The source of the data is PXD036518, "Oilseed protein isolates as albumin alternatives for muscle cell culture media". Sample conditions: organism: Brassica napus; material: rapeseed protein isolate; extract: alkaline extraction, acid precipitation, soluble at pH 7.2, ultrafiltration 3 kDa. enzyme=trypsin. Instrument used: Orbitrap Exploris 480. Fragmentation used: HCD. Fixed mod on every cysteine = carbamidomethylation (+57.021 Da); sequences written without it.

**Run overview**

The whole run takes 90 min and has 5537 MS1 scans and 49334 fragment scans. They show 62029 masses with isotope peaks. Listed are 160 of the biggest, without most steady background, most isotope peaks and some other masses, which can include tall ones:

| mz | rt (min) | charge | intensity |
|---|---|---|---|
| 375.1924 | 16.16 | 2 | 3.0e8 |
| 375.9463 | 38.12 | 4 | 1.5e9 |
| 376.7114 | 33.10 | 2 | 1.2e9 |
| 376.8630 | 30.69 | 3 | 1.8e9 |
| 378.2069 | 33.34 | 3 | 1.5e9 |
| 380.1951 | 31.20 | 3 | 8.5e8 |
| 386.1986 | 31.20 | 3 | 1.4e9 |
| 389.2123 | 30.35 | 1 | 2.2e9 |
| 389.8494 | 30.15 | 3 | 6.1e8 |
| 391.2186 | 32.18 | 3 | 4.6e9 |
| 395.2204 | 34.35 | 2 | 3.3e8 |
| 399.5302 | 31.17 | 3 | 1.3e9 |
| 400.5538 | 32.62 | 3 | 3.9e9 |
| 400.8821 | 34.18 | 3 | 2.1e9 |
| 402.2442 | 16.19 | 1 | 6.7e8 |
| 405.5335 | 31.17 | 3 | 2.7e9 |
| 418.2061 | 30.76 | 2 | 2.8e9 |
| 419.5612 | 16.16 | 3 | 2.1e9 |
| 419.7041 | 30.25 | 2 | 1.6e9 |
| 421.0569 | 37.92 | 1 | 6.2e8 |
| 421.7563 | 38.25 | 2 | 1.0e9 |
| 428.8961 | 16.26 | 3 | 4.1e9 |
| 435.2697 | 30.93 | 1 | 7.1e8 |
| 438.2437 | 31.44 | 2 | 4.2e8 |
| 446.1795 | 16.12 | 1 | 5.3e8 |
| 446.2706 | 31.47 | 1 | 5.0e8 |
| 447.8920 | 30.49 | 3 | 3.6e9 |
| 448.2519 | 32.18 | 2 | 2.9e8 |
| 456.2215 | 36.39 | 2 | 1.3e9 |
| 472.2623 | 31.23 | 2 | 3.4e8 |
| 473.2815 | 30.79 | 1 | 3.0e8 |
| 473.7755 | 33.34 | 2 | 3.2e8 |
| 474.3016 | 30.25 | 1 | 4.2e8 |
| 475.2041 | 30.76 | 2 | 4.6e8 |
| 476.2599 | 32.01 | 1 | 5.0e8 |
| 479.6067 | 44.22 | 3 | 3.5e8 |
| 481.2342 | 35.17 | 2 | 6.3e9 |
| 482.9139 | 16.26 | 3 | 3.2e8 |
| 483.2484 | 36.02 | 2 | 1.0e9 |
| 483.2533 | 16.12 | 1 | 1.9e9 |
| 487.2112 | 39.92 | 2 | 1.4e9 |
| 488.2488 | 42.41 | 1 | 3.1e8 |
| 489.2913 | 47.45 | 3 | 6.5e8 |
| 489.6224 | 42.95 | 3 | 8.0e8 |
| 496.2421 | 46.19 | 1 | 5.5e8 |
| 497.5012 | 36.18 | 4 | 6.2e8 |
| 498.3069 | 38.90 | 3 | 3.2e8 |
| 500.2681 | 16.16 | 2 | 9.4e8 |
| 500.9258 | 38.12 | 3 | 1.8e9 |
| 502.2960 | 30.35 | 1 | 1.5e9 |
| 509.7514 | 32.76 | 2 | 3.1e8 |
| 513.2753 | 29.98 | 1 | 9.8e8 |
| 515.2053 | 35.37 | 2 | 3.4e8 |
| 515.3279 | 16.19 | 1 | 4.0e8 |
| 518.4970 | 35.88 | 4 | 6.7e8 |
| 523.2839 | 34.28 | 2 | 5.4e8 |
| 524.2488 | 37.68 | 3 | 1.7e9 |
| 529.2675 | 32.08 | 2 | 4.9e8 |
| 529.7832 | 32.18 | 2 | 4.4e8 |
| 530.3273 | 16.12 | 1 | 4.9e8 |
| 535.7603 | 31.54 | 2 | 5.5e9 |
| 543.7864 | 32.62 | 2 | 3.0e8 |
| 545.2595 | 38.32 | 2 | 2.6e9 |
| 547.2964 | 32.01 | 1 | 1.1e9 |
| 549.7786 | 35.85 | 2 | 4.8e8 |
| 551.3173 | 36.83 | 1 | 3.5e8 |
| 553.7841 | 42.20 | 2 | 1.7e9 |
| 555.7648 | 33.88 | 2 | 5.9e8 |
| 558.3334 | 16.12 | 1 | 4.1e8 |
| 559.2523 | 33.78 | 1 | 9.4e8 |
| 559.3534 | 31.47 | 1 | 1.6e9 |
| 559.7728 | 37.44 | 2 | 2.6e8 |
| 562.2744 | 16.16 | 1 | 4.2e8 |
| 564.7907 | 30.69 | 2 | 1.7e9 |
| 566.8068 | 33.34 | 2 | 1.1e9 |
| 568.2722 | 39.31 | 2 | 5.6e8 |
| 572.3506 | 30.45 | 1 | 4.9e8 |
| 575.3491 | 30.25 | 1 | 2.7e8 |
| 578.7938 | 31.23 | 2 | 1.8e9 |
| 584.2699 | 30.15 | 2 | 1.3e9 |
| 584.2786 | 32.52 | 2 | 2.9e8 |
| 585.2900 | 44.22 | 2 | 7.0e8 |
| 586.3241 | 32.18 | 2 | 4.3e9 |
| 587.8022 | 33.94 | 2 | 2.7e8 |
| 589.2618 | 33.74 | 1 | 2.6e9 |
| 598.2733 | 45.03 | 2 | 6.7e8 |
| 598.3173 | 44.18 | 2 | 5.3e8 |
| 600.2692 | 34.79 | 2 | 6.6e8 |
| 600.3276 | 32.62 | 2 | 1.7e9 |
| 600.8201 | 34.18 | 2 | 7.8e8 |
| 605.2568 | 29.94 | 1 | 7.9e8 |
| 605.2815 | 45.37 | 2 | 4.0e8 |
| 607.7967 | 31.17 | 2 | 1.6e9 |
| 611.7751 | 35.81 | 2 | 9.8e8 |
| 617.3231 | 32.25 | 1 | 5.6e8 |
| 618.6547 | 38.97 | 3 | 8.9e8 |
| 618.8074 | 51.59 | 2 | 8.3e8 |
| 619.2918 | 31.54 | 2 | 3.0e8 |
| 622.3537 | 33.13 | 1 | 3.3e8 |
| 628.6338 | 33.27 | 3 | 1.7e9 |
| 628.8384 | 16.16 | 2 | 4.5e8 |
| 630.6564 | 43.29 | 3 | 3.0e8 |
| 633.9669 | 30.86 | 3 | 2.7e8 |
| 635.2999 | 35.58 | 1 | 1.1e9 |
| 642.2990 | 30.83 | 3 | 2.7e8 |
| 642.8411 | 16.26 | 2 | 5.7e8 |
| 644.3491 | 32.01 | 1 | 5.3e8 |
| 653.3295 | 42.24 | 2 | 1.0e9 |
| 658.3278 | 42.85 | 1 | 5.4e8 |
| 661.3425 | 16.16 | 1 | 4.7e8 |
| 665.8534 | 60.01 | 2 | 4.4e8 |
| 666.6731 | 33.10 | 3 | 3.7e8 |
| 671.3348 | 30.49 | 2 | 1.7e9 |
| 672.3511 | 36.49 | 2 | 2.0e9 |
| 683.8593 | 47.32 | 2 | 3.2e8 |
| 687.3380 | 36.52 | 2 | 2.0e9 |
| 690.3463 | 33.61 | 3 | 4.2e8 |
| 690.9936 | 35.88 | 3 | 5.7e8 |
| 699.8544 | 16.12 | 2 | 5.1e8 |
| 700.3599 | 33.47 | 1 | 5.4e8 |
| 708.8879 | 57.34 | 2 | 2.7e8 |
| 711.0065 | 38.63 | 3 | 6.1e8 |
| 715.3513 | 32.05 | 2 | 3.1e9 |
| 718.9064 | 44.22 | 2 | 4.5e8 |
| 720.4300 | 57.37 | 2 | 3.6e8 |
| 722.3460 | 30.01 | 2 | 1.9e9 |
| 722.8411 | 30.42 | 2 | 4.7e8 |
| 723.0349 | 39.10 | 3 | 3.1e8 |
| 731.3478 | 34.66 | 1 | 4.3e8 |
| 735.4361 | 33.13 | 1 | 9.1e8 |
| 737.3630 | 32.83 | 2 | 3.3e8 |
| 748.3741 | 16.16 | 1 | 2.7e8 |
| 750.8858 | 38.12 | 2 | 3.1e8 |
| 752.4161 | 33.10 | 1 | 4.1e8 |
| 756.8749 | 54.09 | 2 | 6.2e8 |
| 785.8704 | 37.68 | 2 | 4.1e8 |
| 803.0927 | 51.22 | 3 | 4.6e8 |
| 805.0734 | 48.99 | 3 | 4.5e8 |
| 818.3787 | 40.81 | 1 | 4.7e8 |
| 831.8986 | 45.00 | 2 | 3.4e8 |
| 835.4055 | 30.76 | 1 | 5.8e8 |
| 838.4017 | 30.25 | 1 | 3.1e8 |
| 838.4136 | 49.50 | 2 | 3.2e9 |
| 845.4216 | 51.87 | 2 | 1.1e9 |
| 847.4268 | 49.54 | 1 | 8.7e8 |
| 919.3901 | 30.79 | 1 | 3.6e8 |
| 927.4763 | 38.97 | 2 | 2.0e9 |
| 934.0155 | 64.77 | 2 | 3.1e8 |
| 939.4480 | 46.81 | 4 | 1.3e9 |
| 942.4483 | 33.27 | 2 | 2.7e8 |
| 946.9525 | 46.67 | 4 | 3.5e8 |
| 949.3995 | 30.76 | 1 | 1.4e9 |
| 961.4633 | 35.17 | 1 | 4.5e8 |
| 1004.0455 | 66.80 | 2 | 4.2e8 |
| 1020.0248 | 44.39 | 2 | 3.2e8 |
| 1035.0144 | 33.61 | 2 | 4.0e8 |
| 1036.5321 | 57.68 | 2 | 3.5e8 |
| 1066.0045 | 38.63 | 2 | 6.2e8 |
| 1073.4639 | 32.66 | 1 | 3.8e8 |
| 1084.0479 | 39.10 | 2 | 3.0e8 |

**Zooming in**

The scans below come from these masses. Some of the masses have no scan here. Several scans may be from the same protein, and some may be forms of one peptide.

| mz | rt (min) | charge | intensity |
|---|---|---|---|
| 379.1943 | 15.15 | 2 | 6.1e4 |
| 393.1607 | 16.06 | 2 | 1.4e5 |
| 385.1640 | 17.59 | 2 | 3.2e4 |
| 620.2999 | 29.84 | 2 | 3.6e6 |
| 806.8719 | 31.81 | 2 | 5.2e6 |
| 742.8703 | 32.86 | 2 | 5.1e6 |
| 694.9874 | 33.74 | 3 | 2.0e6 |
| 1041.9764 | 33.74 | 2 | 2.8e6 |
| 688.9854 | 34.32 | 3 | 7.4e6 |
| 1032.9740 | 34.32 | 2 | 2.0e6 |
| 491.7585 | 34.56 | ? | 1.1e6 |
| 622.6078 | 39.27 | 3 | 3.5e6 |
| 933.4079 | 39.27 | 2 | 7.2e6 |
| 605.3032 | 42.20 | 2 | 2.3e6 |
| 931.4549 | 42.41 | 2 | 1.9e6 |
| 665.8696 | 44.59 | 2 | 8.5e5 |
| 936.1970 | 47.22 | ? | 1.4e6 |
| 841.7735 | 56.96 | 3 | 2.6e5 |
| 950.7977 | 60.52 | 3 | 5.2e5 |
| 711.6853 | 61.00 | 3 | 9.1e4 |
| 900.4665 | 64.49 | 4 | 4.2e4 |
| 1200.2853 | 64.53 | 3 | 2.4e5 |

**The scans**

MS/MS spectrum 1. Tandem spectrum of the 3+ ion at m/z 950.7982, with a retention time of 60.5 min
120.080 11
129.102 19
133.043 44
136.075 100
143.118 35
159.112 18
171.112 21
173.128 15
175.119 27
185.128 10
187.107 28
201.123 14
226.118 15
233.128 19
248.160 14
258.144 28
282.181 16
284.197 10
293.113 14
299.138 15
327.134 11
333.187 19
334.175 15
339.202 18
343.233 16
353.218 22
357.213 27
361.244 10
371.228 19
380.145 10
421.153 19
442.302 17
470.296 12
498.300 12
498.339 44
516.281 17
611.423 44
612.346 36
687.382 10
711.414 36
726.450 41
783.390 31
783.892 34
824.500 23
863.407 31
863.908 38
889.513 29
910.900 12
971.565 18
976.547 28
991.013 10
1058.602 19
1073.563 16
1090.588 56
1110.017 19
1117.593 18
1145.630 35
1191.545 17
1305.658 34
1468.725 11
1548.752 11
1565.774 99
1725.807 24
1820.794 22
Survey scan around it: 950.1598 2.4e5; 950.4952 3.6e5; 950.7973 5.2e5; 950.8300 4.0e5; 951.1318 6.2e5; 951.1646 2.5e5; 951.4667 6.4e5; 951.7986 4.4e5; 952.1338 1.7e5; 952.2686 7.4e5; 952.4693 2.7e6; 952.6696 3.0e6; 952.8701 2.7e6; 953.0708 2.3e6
Assignments: 248.160: y2; 361.244: y3; 498.300: y4; 612.346: y5; 711.414: y6; 824.500: y7; 971.565: y8; 1058.602: y9; 1145.630: y10; 1305.658: y11; 1468.725: y12; 1565.774: y13; 783.390: y13^2; 1725.807: y14; 863.407: y14^2; 187.107: b2; 357.213: b4; 470.296: b5; 129.102: y1-H2O; 343.233: y3-H2O; 1548.752: y13-NH3; 282.181: b3-H2O; 339.202: b4-H2O; 159.112: a2; 442.302: a5; 143.118: int(LG-CO); 171.112: int(LG); 173.128: int(SL-CO); 201.123: int(SL); 258.144: int(SLG); 284.197: int(LGL); 293.113: int(YE); 299.138: int(YY-CO); 327.134: int(YY); 334.175: int(GLY); 371.228: int(SLGL); 380.145: int(YES); 421.153: int(CPY); 120.080: F immonium; 133.043: C(cam) immonium; 136.075: Y immonium; 783.892: y13^2 isotope; 863.908: y14^2 isotope
Call: VSLGLYYESLCPYCSSFIVNHLTK
Confidence: 0.99

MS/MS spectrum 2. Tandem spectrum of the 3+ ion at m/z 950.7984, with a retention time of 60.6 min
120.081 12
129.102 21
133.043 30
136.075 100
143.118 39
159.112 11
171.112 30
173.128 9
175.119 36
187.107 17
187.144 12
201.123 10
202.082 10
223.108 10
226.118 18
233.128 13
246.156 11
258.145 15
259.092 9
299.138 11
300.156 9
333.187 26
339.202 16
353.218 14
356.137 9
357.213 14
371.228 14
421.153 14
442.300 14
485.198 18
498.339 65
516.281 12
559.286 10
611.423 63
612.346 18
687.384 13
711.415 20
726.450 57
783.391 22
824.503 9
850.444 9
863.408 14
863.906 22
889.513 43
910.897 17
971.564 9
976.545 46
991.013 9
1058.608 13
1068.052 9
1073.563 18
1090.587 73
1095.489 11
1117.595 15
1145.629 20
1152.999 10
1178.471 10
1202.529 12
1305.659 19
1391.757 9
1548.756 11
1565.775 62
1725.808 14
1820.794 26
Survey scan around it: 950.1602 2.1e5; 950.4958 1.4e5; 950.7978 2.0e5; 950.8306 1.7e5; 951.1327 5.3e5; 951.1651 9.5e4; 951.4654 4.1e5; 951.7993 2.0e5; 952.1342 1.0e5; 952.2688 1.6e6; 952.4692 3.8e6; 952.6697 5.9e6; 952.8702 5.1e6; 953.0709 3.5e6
The same precursor as scan 1 and at about the same time. Shared peaks include scan 1's y7, y8, y10, y11, y13, y13^2, y14 and y14^2.
Assignments: 612.346: y5; 711.415: y6; 824.503: y7; 971.564: y8; 1145.629: y10; 1305.659: y11; 1565.775: y13; 783.391: y13^2; 1725.808: y14; 863.408: y14^2; 187.107: b2; 357.213: b4; 129.102: y1-H2O; 1548.756: y13-NH3; 339.202: b4-H2O; 159.112: a2; 258.145: int(SLG); 371.228: int(SLGL); 421.153: int(CPY); 120.081: F immonium; 133.043: C(cam) immonium; 136.075: Y immonium; 863.906: y14^2 isotope
Call: VSLGLYYESLCPYCSSFIVNHLTK
Confidence: 0.90

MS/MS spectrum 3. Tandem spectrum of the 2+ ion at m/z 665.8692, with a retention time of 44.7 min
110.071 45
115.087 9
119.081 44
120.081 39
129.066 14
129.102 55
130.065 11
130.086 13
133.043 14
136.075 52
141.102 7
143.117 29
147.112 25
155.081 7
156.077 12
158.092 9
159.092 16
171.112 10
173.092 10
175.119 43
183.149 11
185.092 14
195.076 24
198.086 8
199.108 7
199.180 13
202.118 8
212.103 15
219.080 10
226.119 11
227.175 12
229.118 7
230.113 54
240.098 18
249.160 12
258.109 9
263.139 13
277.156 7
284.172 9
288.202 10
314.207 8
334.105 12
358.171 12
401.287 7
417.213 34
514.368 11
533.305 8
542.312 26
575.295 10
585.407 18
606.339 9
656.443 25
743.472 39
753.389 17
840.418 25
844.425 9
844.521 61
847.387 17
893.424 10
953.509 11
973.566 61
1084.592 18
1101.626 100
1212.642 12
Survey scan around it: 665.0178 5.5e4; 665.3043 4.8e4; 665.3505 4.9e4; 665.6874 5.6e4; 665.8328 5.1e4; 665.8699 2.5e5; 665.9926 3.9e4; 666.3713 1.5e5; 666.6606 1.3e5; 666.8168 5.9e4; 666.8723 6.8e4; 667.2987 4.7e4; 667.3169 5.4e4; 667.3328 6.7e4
Assignments: 175.119: y1; 288.202: y2; 401.287: y3; 514.368: y4; 585.407: y5; 656.443: y6; 743.472: y7; 844.521: y8; 973.566: y9; 1101.626: y10; 230.113: b2; 358.171: b3; 158.092: y1-NH3; 1084.592: y10-NH3; 542.312: y10-H2O^2; 606.339: y11-H2O^2; 212.103: b2-H2O; 202.118: a2; 199.180: int(LL-CO); 227.175: int(LL); 240.098: int(QE-H2O); 258.109: int(QE)
Call: TQQETSAALLLR
Confidence: 0.99

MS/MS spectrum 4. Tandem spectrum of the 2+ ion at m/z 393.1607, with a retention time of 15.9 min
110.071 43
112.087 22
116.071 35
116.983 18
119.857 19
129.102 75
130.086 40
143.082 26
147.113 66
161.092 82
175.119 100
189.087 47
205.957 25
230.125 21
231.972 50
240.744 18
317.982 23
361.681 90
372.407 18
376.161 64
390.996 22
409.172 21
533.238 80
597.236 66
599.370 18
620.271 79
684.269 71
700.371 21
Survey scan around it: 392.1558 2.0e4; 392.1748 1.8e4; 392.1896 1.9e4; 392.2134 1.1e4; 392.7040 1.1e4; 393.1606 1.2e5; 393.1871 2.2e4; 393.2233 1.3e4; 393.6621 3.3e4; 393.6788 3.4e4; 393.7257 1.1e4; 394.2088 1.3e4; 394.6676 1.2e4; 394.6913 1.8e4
Assignments: 147.113: y1; 409.172: y3; 597.236: y5; 684.269: y6; 189.087: b2; 129.102: y1-H2O; 130.086: y1-NH3; 533.238: y5-CH4SO; 620.271: y6-CH4SO; 161.092: a2
Call: TSGMM[Oxidation]DK
Confidence: 0.80
Not ruled out: TSGM[Oxidation]MDK - 0.20

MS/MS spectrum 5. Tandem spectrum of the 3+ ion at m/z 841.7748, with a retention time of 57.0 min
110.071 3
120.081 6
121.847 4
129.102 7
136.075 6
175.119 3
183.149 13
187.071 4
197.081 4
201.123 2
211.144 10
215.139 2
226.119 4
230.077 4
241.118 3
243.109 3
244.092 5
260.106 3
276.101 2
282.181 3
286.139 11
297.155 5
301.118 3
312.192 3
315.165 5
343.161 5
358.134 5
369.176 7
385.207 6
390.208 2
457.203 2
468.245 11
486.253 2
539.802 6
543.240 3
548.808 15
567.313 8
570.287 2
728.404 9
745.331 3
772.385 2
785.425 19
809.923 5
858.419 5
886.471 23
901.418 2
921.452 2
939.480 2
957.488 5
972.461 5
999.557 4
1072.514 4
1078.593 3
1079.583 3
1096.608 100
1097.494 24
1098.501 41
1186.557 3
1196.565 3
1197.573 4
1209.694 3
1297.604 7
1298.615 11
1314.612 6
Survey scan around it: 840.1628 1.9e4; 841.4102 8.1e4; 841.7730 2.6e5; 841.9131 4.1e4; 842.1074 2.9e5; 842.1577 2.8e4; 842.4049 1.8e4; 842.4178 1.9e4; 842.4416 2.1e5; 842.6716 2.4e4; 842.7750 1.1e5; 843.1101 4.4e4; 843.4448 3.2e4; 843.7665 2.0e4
Assignments: 175.119: y1; 728.404: y7; 785.425: y8; 886.471: y9; 999.557: y10; 1096.608: y11; 548.808: y11^2; 1209.694: y12; 187.071: b2; 244.092: b3; 343.161: b4; 543.240: b6; 745.331: b8; 858.419: b9; 957.488: b10; 1072.514: b11; 1186.557: b12; 1314.612: b13; 1078.593: y11-H2O; 1079.583: y11-NH3; 539.802: y11-H2O^2; 939.480: b10-H2O; 315.165: a4; 183.149: int(IP-CO); 211.144: int(IP); 215.139: int(TL); 230.077: int(DN); 243.109: int(NQ); 312.192: int(PLT); 358.134: int(DNQ); 457.203: int(VDNQ)
Call: ADGVAETTLVDNQIPLTGPNSVVGR
Confidence: 0.99

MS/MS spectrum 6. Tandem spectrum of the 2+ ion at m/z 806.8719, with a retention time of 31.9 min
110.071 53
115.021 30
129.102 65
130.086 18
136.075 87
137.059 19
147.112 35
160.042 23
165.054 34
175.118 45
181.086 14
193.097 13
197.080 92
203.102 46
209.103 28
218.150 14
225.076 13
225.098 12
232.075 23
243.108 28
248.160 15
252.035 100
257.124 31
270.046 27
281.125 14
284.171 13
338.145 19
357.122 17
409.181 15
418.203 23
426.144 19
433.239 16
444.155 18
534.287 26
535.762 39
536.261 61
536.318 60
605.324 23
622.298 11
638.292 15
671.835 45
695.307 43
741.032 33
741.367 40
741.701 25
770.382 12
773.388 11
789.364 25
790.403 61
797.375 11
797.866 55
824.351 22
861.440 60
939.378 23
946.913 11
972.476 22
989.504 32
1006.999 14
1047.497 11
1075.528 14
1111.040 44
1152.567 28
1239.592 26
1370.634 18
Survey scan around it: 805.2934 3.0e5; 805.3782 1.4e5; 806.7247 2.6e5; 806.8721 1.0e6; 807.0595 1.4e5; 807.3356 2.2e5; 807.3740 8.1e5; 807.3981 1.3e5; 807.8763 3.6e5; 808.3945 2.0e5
Assignments: 147.112: y1; 248.160: y2; 433.239: y4; 534.287: y5; 605.324: y6; 790.403: y8; 861.440: y9; 989.504: y10; 1152.567: y11; 1239.592: y12; 1370.634: y13; 243.108: b2; 129.102: y1-H2O; 130.086: y1-NH3; 972.476: y10-NH3; 225.098: b2-H2O; 357.122: b3-NH3; 444.155: b4-NH3; 797.866: prec-H2O^2; 257.124: int(QAG); 136.075: Y immonium
Call: QNMSYQAGQATGQTK
Confidence: 0.99

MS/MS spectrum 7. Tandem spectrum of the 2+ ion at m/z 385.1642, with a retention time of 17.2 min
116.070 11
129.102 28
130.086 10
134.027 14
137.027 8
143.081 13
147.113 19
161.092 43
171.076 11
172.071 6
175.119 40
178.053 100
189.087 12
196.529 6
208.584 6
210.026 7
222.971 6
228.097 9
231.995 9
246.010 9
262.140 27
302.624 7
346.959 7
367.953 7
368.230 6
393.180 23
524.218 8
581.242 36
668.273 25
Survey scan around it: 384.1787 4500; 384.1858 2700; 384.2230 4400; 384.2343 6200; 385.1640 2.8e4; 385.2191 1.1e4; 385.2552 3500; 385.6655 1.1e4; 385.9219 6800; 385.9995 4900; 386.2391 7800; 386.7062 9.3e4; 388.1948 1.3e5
Assignments: 147.113: y1; 262.140: y2; 393.180: y3; 524.218: y4; 581.242: y5; 668.273: y6; 189.087: b2; 129.102: y1-H2O; 130.086: y1-NH3; 171.076: b2-H2O; 228.097: b3-H2O; 161.092: a2
Call: TSGMMDK
Confidence: 0.99

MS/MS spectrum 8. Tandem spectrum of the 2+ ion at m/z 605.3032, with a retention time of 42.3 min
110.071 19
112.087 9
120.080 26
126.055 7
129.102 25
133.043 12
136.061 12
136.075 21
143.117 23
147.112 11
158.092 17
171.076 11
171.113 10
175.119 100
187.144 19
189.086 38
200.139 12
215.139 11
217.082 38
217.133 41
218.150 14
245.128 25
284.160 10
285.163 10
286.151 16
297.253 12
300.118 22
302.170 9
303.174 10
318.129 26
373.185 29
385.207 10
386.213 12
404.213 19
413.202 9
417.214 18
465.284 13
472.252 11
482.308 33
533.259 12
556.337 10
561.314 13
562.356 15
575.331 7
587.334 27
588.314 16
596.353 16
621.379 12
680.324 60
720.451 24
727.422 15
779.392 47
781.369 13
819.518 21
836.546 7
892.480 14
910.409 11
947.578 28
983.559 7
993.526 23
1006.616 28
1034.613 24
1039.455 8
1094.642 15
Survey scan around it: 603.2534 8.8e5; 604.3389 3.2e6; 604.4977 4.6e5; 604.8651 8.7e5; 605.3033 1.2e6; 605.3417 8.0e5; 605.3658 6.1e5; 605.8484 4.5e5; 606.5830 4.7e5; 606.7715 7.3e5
Assignments: 147.112: y1; 218.150: y2; 404.213: y4; 533.259: y5; 680.324: y6; 779.392: y7; 892.480: y8; 993.526: y9; 217.082: b2; 318.129: b3; 129.102: y1-H2O; 200.139: y2-H2O; 300.118: b3-H2O; 413.202: b4-H2O; 189.086: a2; 120.080: F immonium
Call: SETLVFEGEAK
Confidence: 0.99

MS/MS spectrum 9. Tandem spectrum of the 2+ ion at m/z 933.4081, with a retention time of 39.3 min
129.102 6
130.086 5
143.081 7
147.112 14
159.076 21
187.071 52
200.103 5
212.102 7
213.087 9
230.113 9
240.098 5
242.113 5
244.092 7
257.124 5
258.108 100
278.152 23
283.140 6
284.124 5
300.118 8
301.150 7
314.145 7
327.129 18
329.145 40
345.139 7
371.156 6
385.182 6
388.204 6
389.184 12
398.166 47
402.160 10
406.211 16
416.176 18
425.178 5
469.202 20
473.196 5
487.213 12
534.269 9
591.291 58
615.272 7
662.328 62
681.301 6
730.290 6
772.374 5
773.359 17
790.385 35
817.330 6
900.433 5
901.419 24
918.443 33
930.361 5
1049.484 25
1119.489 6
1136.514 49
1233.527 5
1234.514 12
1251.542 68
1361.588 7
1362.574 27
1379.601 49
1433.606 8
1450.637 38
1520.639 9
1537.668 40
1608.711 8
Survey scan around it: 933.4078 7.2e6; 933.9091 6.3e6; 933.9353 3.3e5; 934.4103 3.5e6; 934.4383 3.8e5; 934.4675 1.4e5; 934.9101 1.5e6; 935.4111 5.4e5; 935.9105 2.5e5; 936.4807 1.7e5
Assignments: 147.112: y1; 278.152: y2; 406.211: y3; 534.269: y4; 591.291: y5; 662.328: y6; 790.385: y7; 918.443: y8; 1049.484: y9; 1136.514: y10; 1251.542: y11; 1379.601: y12; 1450.637: y13; 1537.668: y14; 1608.711: y15; 187.071: b2; 258.108: b3; 329.145: b4; 416.176: b5; 487.213: b6; 615.272: b7; 817.330: b9; 129.102: y1-H2O; 130.086: y1-NH3; 389.184: y3-NH3; 773.359: y7-NH3; 901.419: y8-NH3; 1119.489: y10-NH3; 1233.527: y11-H2O; 1234.514: y11-NH3; 1361.588: y12-H2O; 1362.574: y12-NH3; 681.301: y12-H2O^2; 1433.606: y13-NH3; 1520.639: y14-NH3; 240.098: b3-H2O; 398.166: b5-H2O; 469.202: b6-H2O; 930.361: b10-H2O; 159.076: a2; 230.113: a3; 301.150: a4; 143.081: int(AA); 200.103: int(AQ); 244.092: int(QD); 257.124: int(QQ); 314.145: int(GQQ); 385.182: int(QQAG); 402.160: int(SAQD)
Call: DAAASAQDSMQQAGQQMK
Confidence: 0.99

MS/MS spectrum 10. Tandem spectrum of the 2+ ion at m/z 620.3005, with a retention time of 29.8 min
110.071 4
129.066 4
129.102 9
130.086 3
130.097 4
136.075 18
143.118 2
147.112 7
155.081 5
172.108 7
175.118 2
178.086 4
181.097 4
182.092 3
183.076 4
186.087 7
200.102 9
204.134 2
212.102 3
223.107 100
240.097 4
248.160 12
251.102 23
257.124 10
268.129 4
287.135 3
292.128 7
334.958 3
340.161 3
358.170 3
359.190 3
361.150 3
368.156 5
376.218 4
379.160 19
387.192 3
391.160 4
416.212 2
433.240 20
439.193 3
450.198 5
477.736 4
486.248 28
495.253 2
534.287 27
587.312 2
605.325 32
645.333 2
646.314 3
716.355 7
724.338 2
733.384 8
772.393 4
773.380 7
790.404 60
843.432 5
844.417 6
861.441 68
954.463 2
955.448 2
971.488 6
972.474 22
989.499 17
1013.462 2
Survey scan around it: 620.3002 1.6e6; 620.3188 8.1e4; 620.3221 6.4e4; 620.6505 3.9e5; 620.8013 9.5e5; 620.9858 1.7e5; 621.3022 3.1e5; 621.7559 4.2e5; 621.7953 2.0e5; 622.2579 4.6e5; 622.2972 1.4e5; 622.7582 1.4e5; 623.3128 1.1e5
Compared with scan 6, the neutral mass is about 373.14 Da lighter. Shared peaks include that scan's y1, y2, y4, y5, y6, y8, y9 and y10.
Assignments: 147.112: y1; 248.160: y2; 376.218: y3; 433.240: y4; 534.287: y5; 605.325: y6; 733.384: y7; 790.404: y8; 861.441: y9; 989.499: y10; 495.253: y10^2; 251.102: b2; 379.160: b3; 450.198: b4; 129.102: y1-H2O; 130.086: y1-NH3; 359.190: y3-NH3; 416.212: y4-NH3; 587.312: y6-H2O; 716.355: y7-NH3; 772.393: y8-H2O; 773.380: y8-NH3; 387.192: y8-NH3^2; 843.432: y9-H2O; 844.417: y9-NH3; 971.488: y10-H2O; 972.474: y10-NH3; 486.248: y10-H2O^2; 361.150: b3-H2O; 223.107: a2; 129.066: int(AG); 172.108: int(QA-CO); 186.087: int(GQ); 200.102: int(QA); 257.124: int(QAG); 287.135: int(TGQ); 292.128: int(YQ); 358.170: int(GQAT); 136.075: Y immonium
Call: SYQAGQATGQTK
Confidence: 0.99

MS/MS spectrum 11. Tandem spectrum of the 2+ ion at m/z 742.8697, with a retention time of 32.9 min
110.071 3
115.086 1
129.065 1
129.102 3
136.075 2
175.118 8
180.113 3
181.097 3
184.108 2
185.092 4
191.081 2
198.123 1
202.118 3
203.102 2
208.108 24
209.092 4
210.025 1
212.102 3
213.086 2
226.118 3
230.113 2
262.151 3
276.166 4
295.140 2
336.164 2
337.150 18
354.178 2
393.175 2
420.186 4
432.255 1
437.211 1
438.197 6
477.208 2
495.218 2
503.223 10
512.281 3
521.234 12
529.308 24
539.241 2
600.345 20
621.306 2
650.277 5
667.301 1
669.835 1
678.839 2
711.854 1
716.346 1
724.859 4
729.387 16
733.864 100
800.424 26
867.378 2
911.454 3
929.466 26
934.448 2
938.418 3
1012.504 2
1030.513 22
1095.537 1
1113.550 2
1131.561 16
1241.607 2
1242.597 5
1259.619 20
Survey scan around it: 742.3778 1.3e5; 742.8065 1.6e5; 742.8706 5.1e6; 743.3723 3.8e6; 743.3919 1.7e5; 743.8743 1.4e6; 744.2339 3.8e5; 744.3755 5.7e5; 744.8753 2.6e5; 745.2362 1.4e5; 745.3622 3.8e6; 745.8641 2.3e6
Assignments: 175.118: y1; 276.166: y2; 432.255: y4; 529.308: y5; 600.345: y6; 729.387: y7; 800.424: y8; 929.466: y9; 1030.513: y10; 1131.561: y11; 1259.619: y12; 678.839: y13^2; 226.118: b2; 354.178: b3; 512.281: y5-NH3; 911.454: y9-H2O; 1012.504: y10-H2O; 1113.550: y11-H2O; 1241.607: y12-H2O; 1242.597: y12-NH3; 621.306: y12-H2O^2; 669.835: y13-H2O^2; 208.108: b2-H2O; 209.092: b2-NH3; 336.164: b3-H2O; 337.150: b3-NH3; 437.211: b4-H2O; 438.197: b4-NH3; 539.241: b5-NH3; 667.301: b6-H2O; 867.378: b8-H2O; 938.418: b9-H2O; 198.123: a2; 733.864: prec-H2O^2; 185.092: int(TT-H2O); 202.118: int(QT-CO); 203.102: int(TT); 212.102: int(QT-H2O); 230.113: int(QT)
Call: QPQTTEAEAPGVTR
Confidence: 0.99

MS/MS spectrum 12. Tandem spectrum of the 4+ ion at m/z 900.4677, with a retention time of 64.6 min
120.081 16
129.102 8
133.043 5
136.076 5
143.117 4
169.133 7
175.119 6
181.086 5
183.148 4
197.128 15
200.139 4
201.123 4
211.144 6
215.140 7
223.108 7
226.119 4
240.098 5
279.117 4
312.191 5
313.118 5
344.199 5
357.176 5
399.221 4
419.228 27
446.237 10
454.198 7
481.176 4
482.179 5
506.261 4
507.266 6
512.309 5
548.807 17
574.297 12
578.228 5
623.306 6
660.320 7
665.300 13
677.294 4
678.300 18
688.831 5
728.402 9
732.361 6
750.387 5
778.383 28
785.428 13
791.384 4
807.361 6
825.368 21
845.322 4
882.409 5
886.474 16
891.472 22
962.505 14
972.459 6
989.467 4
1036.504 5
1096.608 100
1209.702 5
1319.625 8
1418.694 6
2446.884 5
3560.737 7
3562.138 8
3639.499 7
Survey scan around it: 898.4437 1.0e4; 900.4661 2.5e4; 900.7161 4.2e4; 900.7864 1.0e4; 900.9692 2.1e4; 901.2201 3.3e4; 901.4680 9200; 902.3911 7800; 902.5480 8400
Against scan 5, the neutral mass is about 1075.54 Da heavier. Shared peaks include that scan's y1, y7, y8, y9, y11, y11^2 and y12. Shifted by that mass: scan 5's b3 to 1319.625 (b14 here), b4 to 1418.694 (b15 here).
Assignments: 175.119: y1; 728.402: y7; 785.428: y8; 886.474: y9; 1096.608: y11; 548.807: y11^2; 1209.702: y12; 665.300: b7; 778.383: b8; 891.472: b9; 446.237: b9^2; 962.505: b10; 574.297: b12^2; 1319.625: b14; 660.320: b14^2; 1418.694: b15; 750.387: a8; 183.148: int(IP-CO); 197.128: int(TL-H2O); 211.144: int(IP); 215.140: int(TL); 312.191: int(PLT); 357.176: int(AGDL)
Call: HAGDLGNIIANADGVAETTLVDNQIPLTGPNSVVGR
Confidence: 0.90

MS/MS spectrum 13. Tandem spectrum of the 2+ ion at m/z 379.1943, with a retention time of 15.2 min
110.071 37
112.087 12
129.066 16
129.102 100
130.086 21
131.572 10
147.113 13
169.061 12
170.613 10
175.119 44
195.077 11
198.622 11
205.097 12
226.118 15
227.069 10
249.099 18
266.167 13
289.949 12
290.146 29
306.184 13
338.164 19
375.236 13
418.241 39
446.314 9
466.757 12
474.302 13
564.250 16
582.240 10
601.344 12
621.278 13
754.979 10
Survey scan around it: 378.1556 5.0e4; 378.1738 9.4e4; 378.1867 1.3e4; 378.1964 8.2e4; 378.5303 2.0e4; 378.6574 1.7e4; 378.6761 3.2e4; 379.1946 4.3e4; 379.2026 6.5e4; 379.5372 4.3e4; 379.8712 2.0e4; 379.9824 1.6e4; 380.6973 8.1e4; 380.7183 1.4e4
Assignments: no assignments
Call: no reliable match

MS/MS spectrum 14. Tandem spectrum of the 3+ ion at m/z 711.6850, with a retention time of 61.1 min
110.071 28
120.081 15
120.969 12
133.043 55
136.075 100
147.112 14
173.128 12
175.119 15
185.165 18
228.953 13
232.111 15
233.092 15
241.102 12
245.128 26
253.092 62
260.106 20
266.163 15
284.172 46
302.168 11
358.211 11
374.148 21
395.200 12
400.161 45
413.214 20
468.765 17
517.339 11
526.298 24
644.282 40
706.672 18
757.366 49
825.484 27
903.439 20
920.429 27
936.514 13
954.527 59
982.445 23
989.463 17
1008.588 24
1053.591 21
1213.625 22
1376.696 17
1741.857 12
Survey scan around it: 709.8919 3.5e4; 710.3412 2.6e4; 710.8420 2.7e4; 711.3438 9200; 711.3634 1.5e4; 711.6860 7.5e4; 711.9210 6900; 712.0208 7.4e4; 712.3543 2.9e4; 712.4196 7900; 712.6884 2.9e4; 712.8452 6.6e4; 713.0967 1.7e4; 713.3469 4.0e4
Assignments: 147.112: y1; 284.172: y2; 413.214: y3; 526.298: y4; 825.484: y7; 954.527: y8; 1053.591: y9; 1213.625: y10; 1376.696: y11; 253.092: b2; 400.161: b3; 644.282: b5; 757.366: b6; 920.429: b7; 266.163: y2-H2O; 395.200: y3-H2O; 936.514: y8-H2O; 468.765: y8-H2O^2; 232.111: int(CV-CO); 245.128: int(FP); 260.106: int(CV); 358.211: int(PFI); 110.071: H immonium; 120.081: F immonium; 133.043: C(cam) immonium; 136.075: Y immonium
Call: DHFPFIYCVESLVIEHK
Confidence: 0.99

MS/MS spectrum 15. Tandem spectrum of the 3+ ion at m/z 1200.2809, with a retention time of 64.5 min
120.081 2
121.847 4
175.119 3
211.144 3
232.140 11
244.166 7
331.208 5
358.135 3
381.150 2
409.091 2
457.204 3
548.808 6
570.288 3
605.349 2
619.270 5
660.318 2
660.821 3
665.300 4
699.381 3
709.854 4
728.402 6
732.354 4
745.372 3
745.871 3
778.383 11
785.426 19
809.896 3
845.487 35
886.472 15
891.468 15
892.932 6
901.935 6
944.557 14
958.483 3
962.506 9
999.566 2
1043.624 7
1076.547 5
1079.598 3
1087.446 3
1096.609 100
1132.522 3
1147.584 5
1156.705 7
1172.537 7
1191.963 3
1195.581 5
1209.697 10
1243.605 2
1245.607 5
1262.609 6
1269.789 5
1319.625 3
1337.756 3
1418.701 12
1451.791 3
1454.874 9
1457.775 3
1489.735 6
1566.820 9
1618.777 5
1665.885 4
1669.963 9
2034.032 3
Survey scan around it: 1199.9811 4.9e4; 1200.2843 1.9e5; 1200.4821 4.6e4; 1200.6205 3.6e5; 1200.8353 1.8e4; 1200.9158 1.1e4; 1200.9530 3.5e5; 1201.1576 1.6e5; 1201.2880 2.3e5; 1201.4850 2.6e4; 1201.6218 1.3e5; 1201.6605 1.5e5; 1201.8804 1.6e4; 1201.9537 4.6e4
The same neutral mass as scan 12, at another charge and at about the same time. Shared peaks include that scan's b15, y1, y7, y8, y9, y11, y11^2 and y12.
Assignments: 175.119: y1; 232.140: y2; 331.208: y3; 728.402: y7; 785.426: y8; 886.472: y9; 1096.609: y11; 548.808: y11^2; 1209.697: y12; 605.349: y12^2; 1337.756: y13; 1451.791: y14; 1566.820: y15; 1665.885: y16; 381.150: b4; 665.300: b7; 778.383: b8; 891.468: b9; 962.506: b10; 1076.547: b11; 1147.584: b12; 1262.609: b13; 1319.625: b14; 660.318: b14^2; 1418.701: b15; 709.854: b15^2; 1489.735: b16; 745.372: b16^2; 1618.777: b17; 809.896: b17^2; 1195.581: b24^2; 901.935: b19-H2O^2; 958.483: b20-H2O^2; 1243.605: b25-NH3^2; 211.144: int(IP); 358.135: int(DNQ); 457.204: int(VDNQ); 660.821: b14^2 isotope; 745.871: b16^2 isotope
Call: HAGDLGNIIANADGVAETTLVDNQIPLTGPNSVVGR
Confidence: 0.99

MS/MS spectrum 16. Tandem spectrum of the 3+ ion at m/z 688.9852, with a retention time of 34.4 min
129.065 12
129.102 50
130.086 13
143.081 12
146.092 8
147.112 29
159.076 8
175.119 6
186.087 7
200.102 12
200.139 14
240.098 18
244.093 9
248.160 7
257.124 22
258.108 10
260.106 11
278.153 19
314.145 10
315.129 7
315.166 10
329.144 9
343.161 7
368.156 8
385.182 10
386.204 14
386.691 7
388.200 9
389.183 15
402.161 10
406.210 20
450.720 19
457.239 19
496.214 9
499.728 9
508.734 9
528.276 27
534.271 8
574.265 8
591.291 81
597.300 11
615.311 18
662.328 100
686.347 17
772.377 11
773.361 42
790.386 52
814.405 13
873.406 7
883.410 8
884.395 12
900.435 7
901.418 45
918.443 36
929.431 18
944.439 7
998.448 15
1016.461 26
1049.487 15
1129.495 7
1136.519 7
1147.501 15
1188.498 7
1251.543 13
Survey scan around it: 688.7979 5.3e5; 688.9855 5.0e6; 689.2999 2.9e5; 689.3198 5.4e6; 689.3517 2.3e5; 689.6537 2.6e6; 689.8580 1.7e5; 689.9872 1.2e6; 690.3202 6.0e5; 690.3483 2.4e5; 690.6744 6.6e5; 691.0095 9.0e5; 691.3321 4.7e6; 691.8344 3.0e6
Against scan 9, this peptide measures about 199.13 Da heavier. Shared peaks include scan 9's y4, y5, y6, y7, y8, y9, y10 and y11. Moved by the same mass: that scan's b2 to 386.204 (b4 here), b3 to 457.239 (b5 here), b4 to 528.276 (b6 here), b5 to 615.311 (b7 here), b6 to 686.347 (b8 here).
Assignments: 147.112: y1; 278.153: y2; 406.210: y3; 534.271: y4; 591.291: y5; 662.328: y6; 790.386: y7; 918.443: y8; 1049.487: y9; 1136.519: y10; 1251.543: y11; 200.139: b2; 315.166: b3; 386.204: b4; 457.239: b5; 528.276: b6; 615.311: b7; 686.347: b8; 814.405: b9; 929.431: b10; 1016.461: b11; 508.734: b11^2; 1147.501: b12; 129.102: y1-H2O; 130.086: y1-NH3; 388.200: y3-H2O; 389.183: y3-NH3; 773.361: y7-NH3; 901.418: y8-NH3; 597.300: b7-H2O; 998.448: b11-H2O; 499.728: b11-H2O^2; 1129.495: b12-H2O; 129.065: int(AG); 143.081: int(AA); 159.076: int(AS); 186.087: int(GQ); 200.102: int(AQ); 244.093: int(QD); 257.124: int(QQ); 258.108: int(DAA); 260.106: int(MQ); 314.145: int(GQQ); 315.129: int(AQD); 329.144: int(DAAA); 385.182: int(QQAG); 402.161: int(SAQD)
Call: AKDAAASAQDSMQQAGQQMK
Confidence: 0.99

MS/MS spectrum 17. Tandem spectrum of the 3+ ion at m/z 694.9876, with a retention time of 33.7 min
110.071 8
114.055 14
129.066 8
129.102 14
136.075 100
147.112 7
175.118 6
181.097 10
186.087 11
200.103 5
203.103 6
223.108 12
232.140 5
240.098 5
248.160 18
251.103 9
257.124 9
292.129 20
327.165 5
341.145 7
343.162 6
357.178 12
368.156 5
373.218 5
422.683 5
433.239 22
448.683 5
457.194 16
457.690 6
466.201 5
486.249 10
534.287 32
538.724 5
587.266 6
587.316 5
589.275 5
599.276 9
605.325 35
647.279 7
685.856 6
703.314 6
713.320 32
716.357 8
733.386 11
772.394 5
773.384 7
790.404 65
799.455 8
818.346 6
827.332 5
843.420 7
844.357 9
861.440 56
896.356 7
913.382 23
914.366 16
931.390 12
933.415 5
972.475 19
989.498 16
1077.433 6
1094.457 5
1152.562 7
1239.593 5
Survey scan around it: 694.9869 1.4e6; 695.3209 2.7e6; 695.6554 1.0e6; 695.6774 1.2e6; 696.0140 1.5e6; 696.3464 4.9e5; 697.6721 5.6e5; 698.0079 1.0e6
Relative to scan 6, the neutral mass is about 470.21 Da heavier. The peaks in common include scan 6's y4, y5, y6, y8, y9, y10, y11 and y12. Moved by the same mass: that scan's b2 to 713.320 (b6 here).
Assignments: 147.112: y1; 248.160: y2; 433.239: y4; 534.287: y5; 605.325: y6; 733.386: y7; 790.404: y8; 861.440: y9; 989.498: y10; 1152.562: y11; 1239.593: y12; 114.055: b1; 599.276: b5; 713.320: b6; 844.357: b7; 422.683: b7^2; 931.390: b8; 466.201: b8^2; 1094.457: b9; 647.279: b11^2; 129.102: y1-H2O; 587.316: y6-H2O; 716.357: y7-NH3; 772.394: y8-H2O; 773.384: y8-NH3; 972.475: y10-NH3; 486.249: y10-H2O^2; 827.332: b7-NH3; 913.382: b8-H2O; 914.366: b8-NH3; 457.194: b8-H2O^2; 457.690: b8-NH3^2; 1077.433: b9-NH3; 538.724: b9-H2O^2; 129.066: int(AG); 186.087: int(GQ); 200.103: int(QA); 223.108: int(SY-CO); 251.103: int(SY); 257.124: int(QAG); 292.129: int(YQ); 136.075: Y immonium
Call: [Acetyl]-ADNKQNMSYQAGQATGQTK
Confidence: 0.99

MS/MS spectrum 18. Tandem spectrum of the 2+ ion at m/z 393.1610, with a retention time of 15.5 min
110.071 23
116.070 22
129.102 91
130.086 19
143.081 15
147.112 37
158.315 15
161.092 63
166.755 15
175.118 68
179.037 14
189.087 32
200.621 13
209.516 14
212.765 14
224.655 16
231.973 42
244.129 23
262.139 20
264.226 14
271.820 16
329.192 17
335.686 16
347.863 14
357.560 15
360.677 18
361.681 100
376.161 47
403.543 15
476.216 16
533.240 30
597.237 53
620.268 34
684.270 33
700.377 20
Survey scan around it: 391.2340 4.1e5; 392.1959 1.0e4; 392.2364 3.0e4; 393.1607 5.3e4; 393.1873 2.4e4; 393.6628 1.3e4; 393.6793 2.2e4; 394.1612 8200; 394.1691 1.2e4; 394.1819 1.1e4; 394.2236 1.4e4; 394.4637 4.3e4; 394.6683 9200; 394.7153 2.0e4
Against scan 7, the neutral mass is about 15.99 Da heavier. Shared peaks include scan 7's b2, y1 and y2. Shifted by that mass: scan 7's y5 to 597.237, y6 to 684.270.
Assignments: 147.112: y1; 262.139: y2; 597.237: y5; 684.270: y6; 189.087: b2; 129.102: y1-H2O; 130.086: y1-NH3; 244.129: y2-H2O; 476.216: y4-CH4SO; 533.240: y5-CH4SO; 620.268: y6-CH4SO; 161.092: a2
Call: TSGM[Oxidation]MDK
Confidence: 0.50
Not ruled out: TSGMM[Oxidation]DK - 0.50

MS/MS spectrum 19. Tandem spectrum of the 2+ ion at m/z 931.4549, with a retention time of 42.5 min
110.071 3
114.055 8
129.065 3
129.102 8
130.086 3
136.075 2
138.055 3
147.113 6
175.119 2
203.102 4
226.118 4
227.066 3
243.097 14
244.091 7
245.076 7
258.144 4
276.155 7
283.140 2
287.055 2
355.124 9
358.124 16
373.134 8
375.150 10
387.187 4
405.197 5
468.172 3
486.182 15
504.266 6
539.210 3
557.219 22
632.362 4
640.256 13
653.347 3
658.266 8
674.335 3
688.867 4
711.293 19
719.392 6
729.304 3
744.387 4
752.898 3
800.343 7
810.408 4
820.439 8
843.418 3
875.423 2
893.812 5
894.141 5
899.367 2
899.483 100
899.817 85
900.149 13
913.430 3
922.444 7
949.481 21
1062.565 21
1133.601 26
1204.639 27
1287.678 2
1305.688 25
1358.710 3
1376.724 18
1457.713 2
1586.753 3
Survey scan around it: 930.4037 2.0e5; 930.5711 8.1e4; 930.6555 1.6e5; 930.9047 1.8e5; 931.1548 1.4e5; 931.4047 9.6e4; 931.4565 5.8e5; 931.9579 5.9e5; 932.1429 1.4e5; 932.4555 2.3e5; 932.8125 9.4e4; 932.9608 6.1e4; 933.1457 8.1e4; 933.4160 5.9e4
Assignments: 147.113: y1; 276.155: y2; 405.197: y3; 504.266: y4; 632.362: y5; 719.392: y6; 820.439: y7; 949.481: y8; 1062.565: y9; 1133.601: y10; 1204.639: y11; 1305.688: y12; 653.347: y12^2; 1376.724: y13; 688.867: y13^2; 752.898: y14^2; 810.408: y15^2; 114.055: b1; 243.097: b2; 358.124: b3; 486.182: b4; 557.219: b5; 658.266: b6; 729.304: b7; 800.343: b8; 913.430: b9; 1457.713: b14; 1586.753: b15; 129.102: y1-H2O; 130.086: y1-NH3; 258.144: y2-H2O; 387.187: y3-H2O; 1287.678: y12-H2O; 1358.710: y13-H2O; 744.387: y14-NH3^2; 468.172: b4-H2O; 539.210: b5-H2O; 640.256: b6-H2O; 711.293: b7-H2O; 922.444: prec-H2O^2; 227.066: int(ED-H2O); 244.091: int(DQ); 245.076: int(ED); 355.124: int(EDQ-H2O); 373.134: int(EDQ)
Call: [Acetyl]-AEDQATAAIETSKVEEK
Confidence: 0.99

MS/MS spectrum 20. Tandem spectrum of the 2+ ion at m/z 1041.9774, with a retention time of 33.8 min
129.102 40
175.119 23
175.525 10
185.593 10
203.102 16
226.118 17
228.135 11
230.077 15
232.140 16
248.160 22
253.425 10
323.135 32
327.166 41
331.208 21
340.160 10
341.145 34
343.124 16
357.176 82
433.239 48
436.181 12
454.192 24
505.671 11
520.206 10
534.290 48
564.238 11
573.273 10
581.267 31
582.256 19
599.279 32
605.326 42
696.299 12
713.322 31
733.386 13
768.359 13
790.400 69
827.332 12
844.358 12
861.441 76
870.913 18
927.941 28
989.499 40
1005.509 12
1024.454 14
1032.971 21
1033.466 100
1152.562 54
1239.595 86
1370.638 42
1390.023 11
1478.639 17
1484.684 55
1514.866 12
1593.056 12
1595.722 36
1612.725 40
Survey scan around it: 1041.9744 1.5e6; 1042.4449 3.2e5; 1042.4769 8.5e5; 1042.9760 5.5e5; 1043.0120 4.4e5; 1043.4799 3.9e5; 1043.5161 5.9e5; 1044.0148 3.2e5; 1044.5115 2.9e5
Same neutral mass as scan 17, in a different charge state and at about the same time. Recurring here: that scan's y5, y6, y7, y8, y9, y10, y11 and y12.
Assignments: 248.160: y2; 433.239: y4; 534.290: y5; 605.326: y6; 733.386: y7; 790.400: y8; 861.441: y9; 989.499: y10; 1152.562: y11; 1239.595: y12; 1370.638: y13; 1484.684: y14; 1612.725: y15; 870.913: y16^2; 927.941: y17^2; 343.124: b3; 599.279: b5; 713.322: b6; 844.358: b7; 1478.639: b13; 129.102: y1-H2O; 1595.722: y15-NH3; 454.192: b4-NH3; 581.267: b5-H2O; 582.256: b5-NH3; 696.299: b6-NH3; 827.332: b7-NH3; 1032.971: prec-H2O^2; 1033.466: prec-NH3^2; 230.077: int(DN)
Call: [Acetyl]-ADNKQNMSYQAGQATGQTK
Confidence: 0.99

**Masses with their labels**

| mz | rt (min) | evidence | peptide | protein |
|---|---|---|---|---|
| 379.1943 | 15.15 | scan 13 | unlabelled | - |
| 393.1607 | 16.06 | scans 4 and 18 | TSGMM[Oxidation]DK (site uncertain) | a variant or close relative of hypothetical protein (A0A816I6W5) |
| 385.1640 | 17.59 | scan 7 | TSGMMDK | a variant or close relative of hypothetical protein (A0A816I6W5) |
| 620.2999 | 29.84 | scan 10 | SYQAGQATGQTK | hypothetical protein (A0A816I6W5) |
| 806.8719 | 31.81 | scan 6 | QNMSYQAGQATGQTK | hypothetical protein (A0A816I6W5) |
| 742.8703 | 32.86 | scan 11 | QPQTTEAEAPGVTR | BnaA05g27200D protein (A0A078F604) |
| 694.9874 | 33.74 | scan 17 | [Acetyl]-ADNKQNMSYQAGQATGQTK | hypothetical protein (A0A816I6W5) |
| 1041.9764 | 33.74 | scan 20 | [Acetyl]-ADNKQNMSYQAGQATGQTK | hypothetical protein (A0A816I6W5) |
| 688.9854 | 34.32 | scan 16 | AKDAAASAQDSMQQAGQQMK | hypothetical protein (A0A816I6W5) |
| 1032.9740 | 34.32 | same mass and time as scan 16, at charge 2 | AKDAAASAQDSMQQAGQQMK | hypothetical protein (A0A816I6W5) |
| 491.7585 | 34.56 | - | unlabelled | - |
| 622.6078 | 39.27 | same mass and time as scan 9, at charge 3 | DAAASAQDSMQQAGQQMK | hypothetical protein (A0A816I6W5) |
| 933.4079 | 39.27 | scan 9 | DAAASAQDSMQQAGQQMK | hypothetical protein (A0A816I6W5) |
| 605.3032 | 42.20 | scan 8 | SETLVFEGEAK | BnaA05g27200D protein (A0A078F604) |
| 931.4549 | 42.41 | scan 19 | [Acetyl]-AEDQATAAIETSKVEEK | BnaA05g27200D protein (A0A078F604) |
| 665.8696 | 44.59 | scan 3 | TQQETSAALLLR | BnaA05g27200D protein (A0A078F604) |
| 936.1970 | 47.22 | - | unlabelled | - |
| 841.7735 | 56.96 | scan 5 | ADGVAETTLVDNQIPLTGPNSVVGR | Superoxide dismutase [Cu-Zn] (A0ABQ8DL42) |
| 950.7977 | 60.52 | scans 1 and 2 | VSLGLYYESLCPYCSSFIVNHLTK | BnaC05g04890D protein (A0A078FA39) |
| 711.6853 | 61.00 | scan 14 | DHFPFIYCVESLVIEHK | BnaC05g04890D protein (A0A078FA39) |
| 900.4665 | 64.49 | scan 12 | HAGDLGNIIANADGVAETTLVDNQIPLTGPNSVVGR | Superoxide dismutase [Cu-Zn] (A0ABQ8DL42) |
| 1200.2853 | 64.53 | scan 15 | HAGDLGNIIANADGVAETTLVDNQIPLTGPNSVVGR | Superoxide dismutase [Cu-Zn] (A0ABQ8DL42) |

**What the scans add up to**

- Scans 1, 2 and 14: 2 peptides of BnaC05g04890D protein (BnaC05g04890D, A0A078FA39). These scans cover residues 71-94 and 150-166 of its 294 residues.
- Scans 3, 8, 11 and 19: 4 peptides of BnaA05g27200D protein (BnaA05g27200D, A0A078F604). These scans cover residues 2-32, 111-122 and 134-144 of its 200 residues.
- Scans 4, 6, 7, 9, 10, 16, 17, 18 and 20: 6 peptides of hypothetical protein (DARMORV10_C03P40070.1, A0A816I6W5) or of its close relatives.
- Scans 5, 12 and 15: 2 peptides of Superoxide dismutase [Cu-Zn] (HID58_015670, A0ABQ8DL42). These scans cover residues 134-169 of its 208 residues.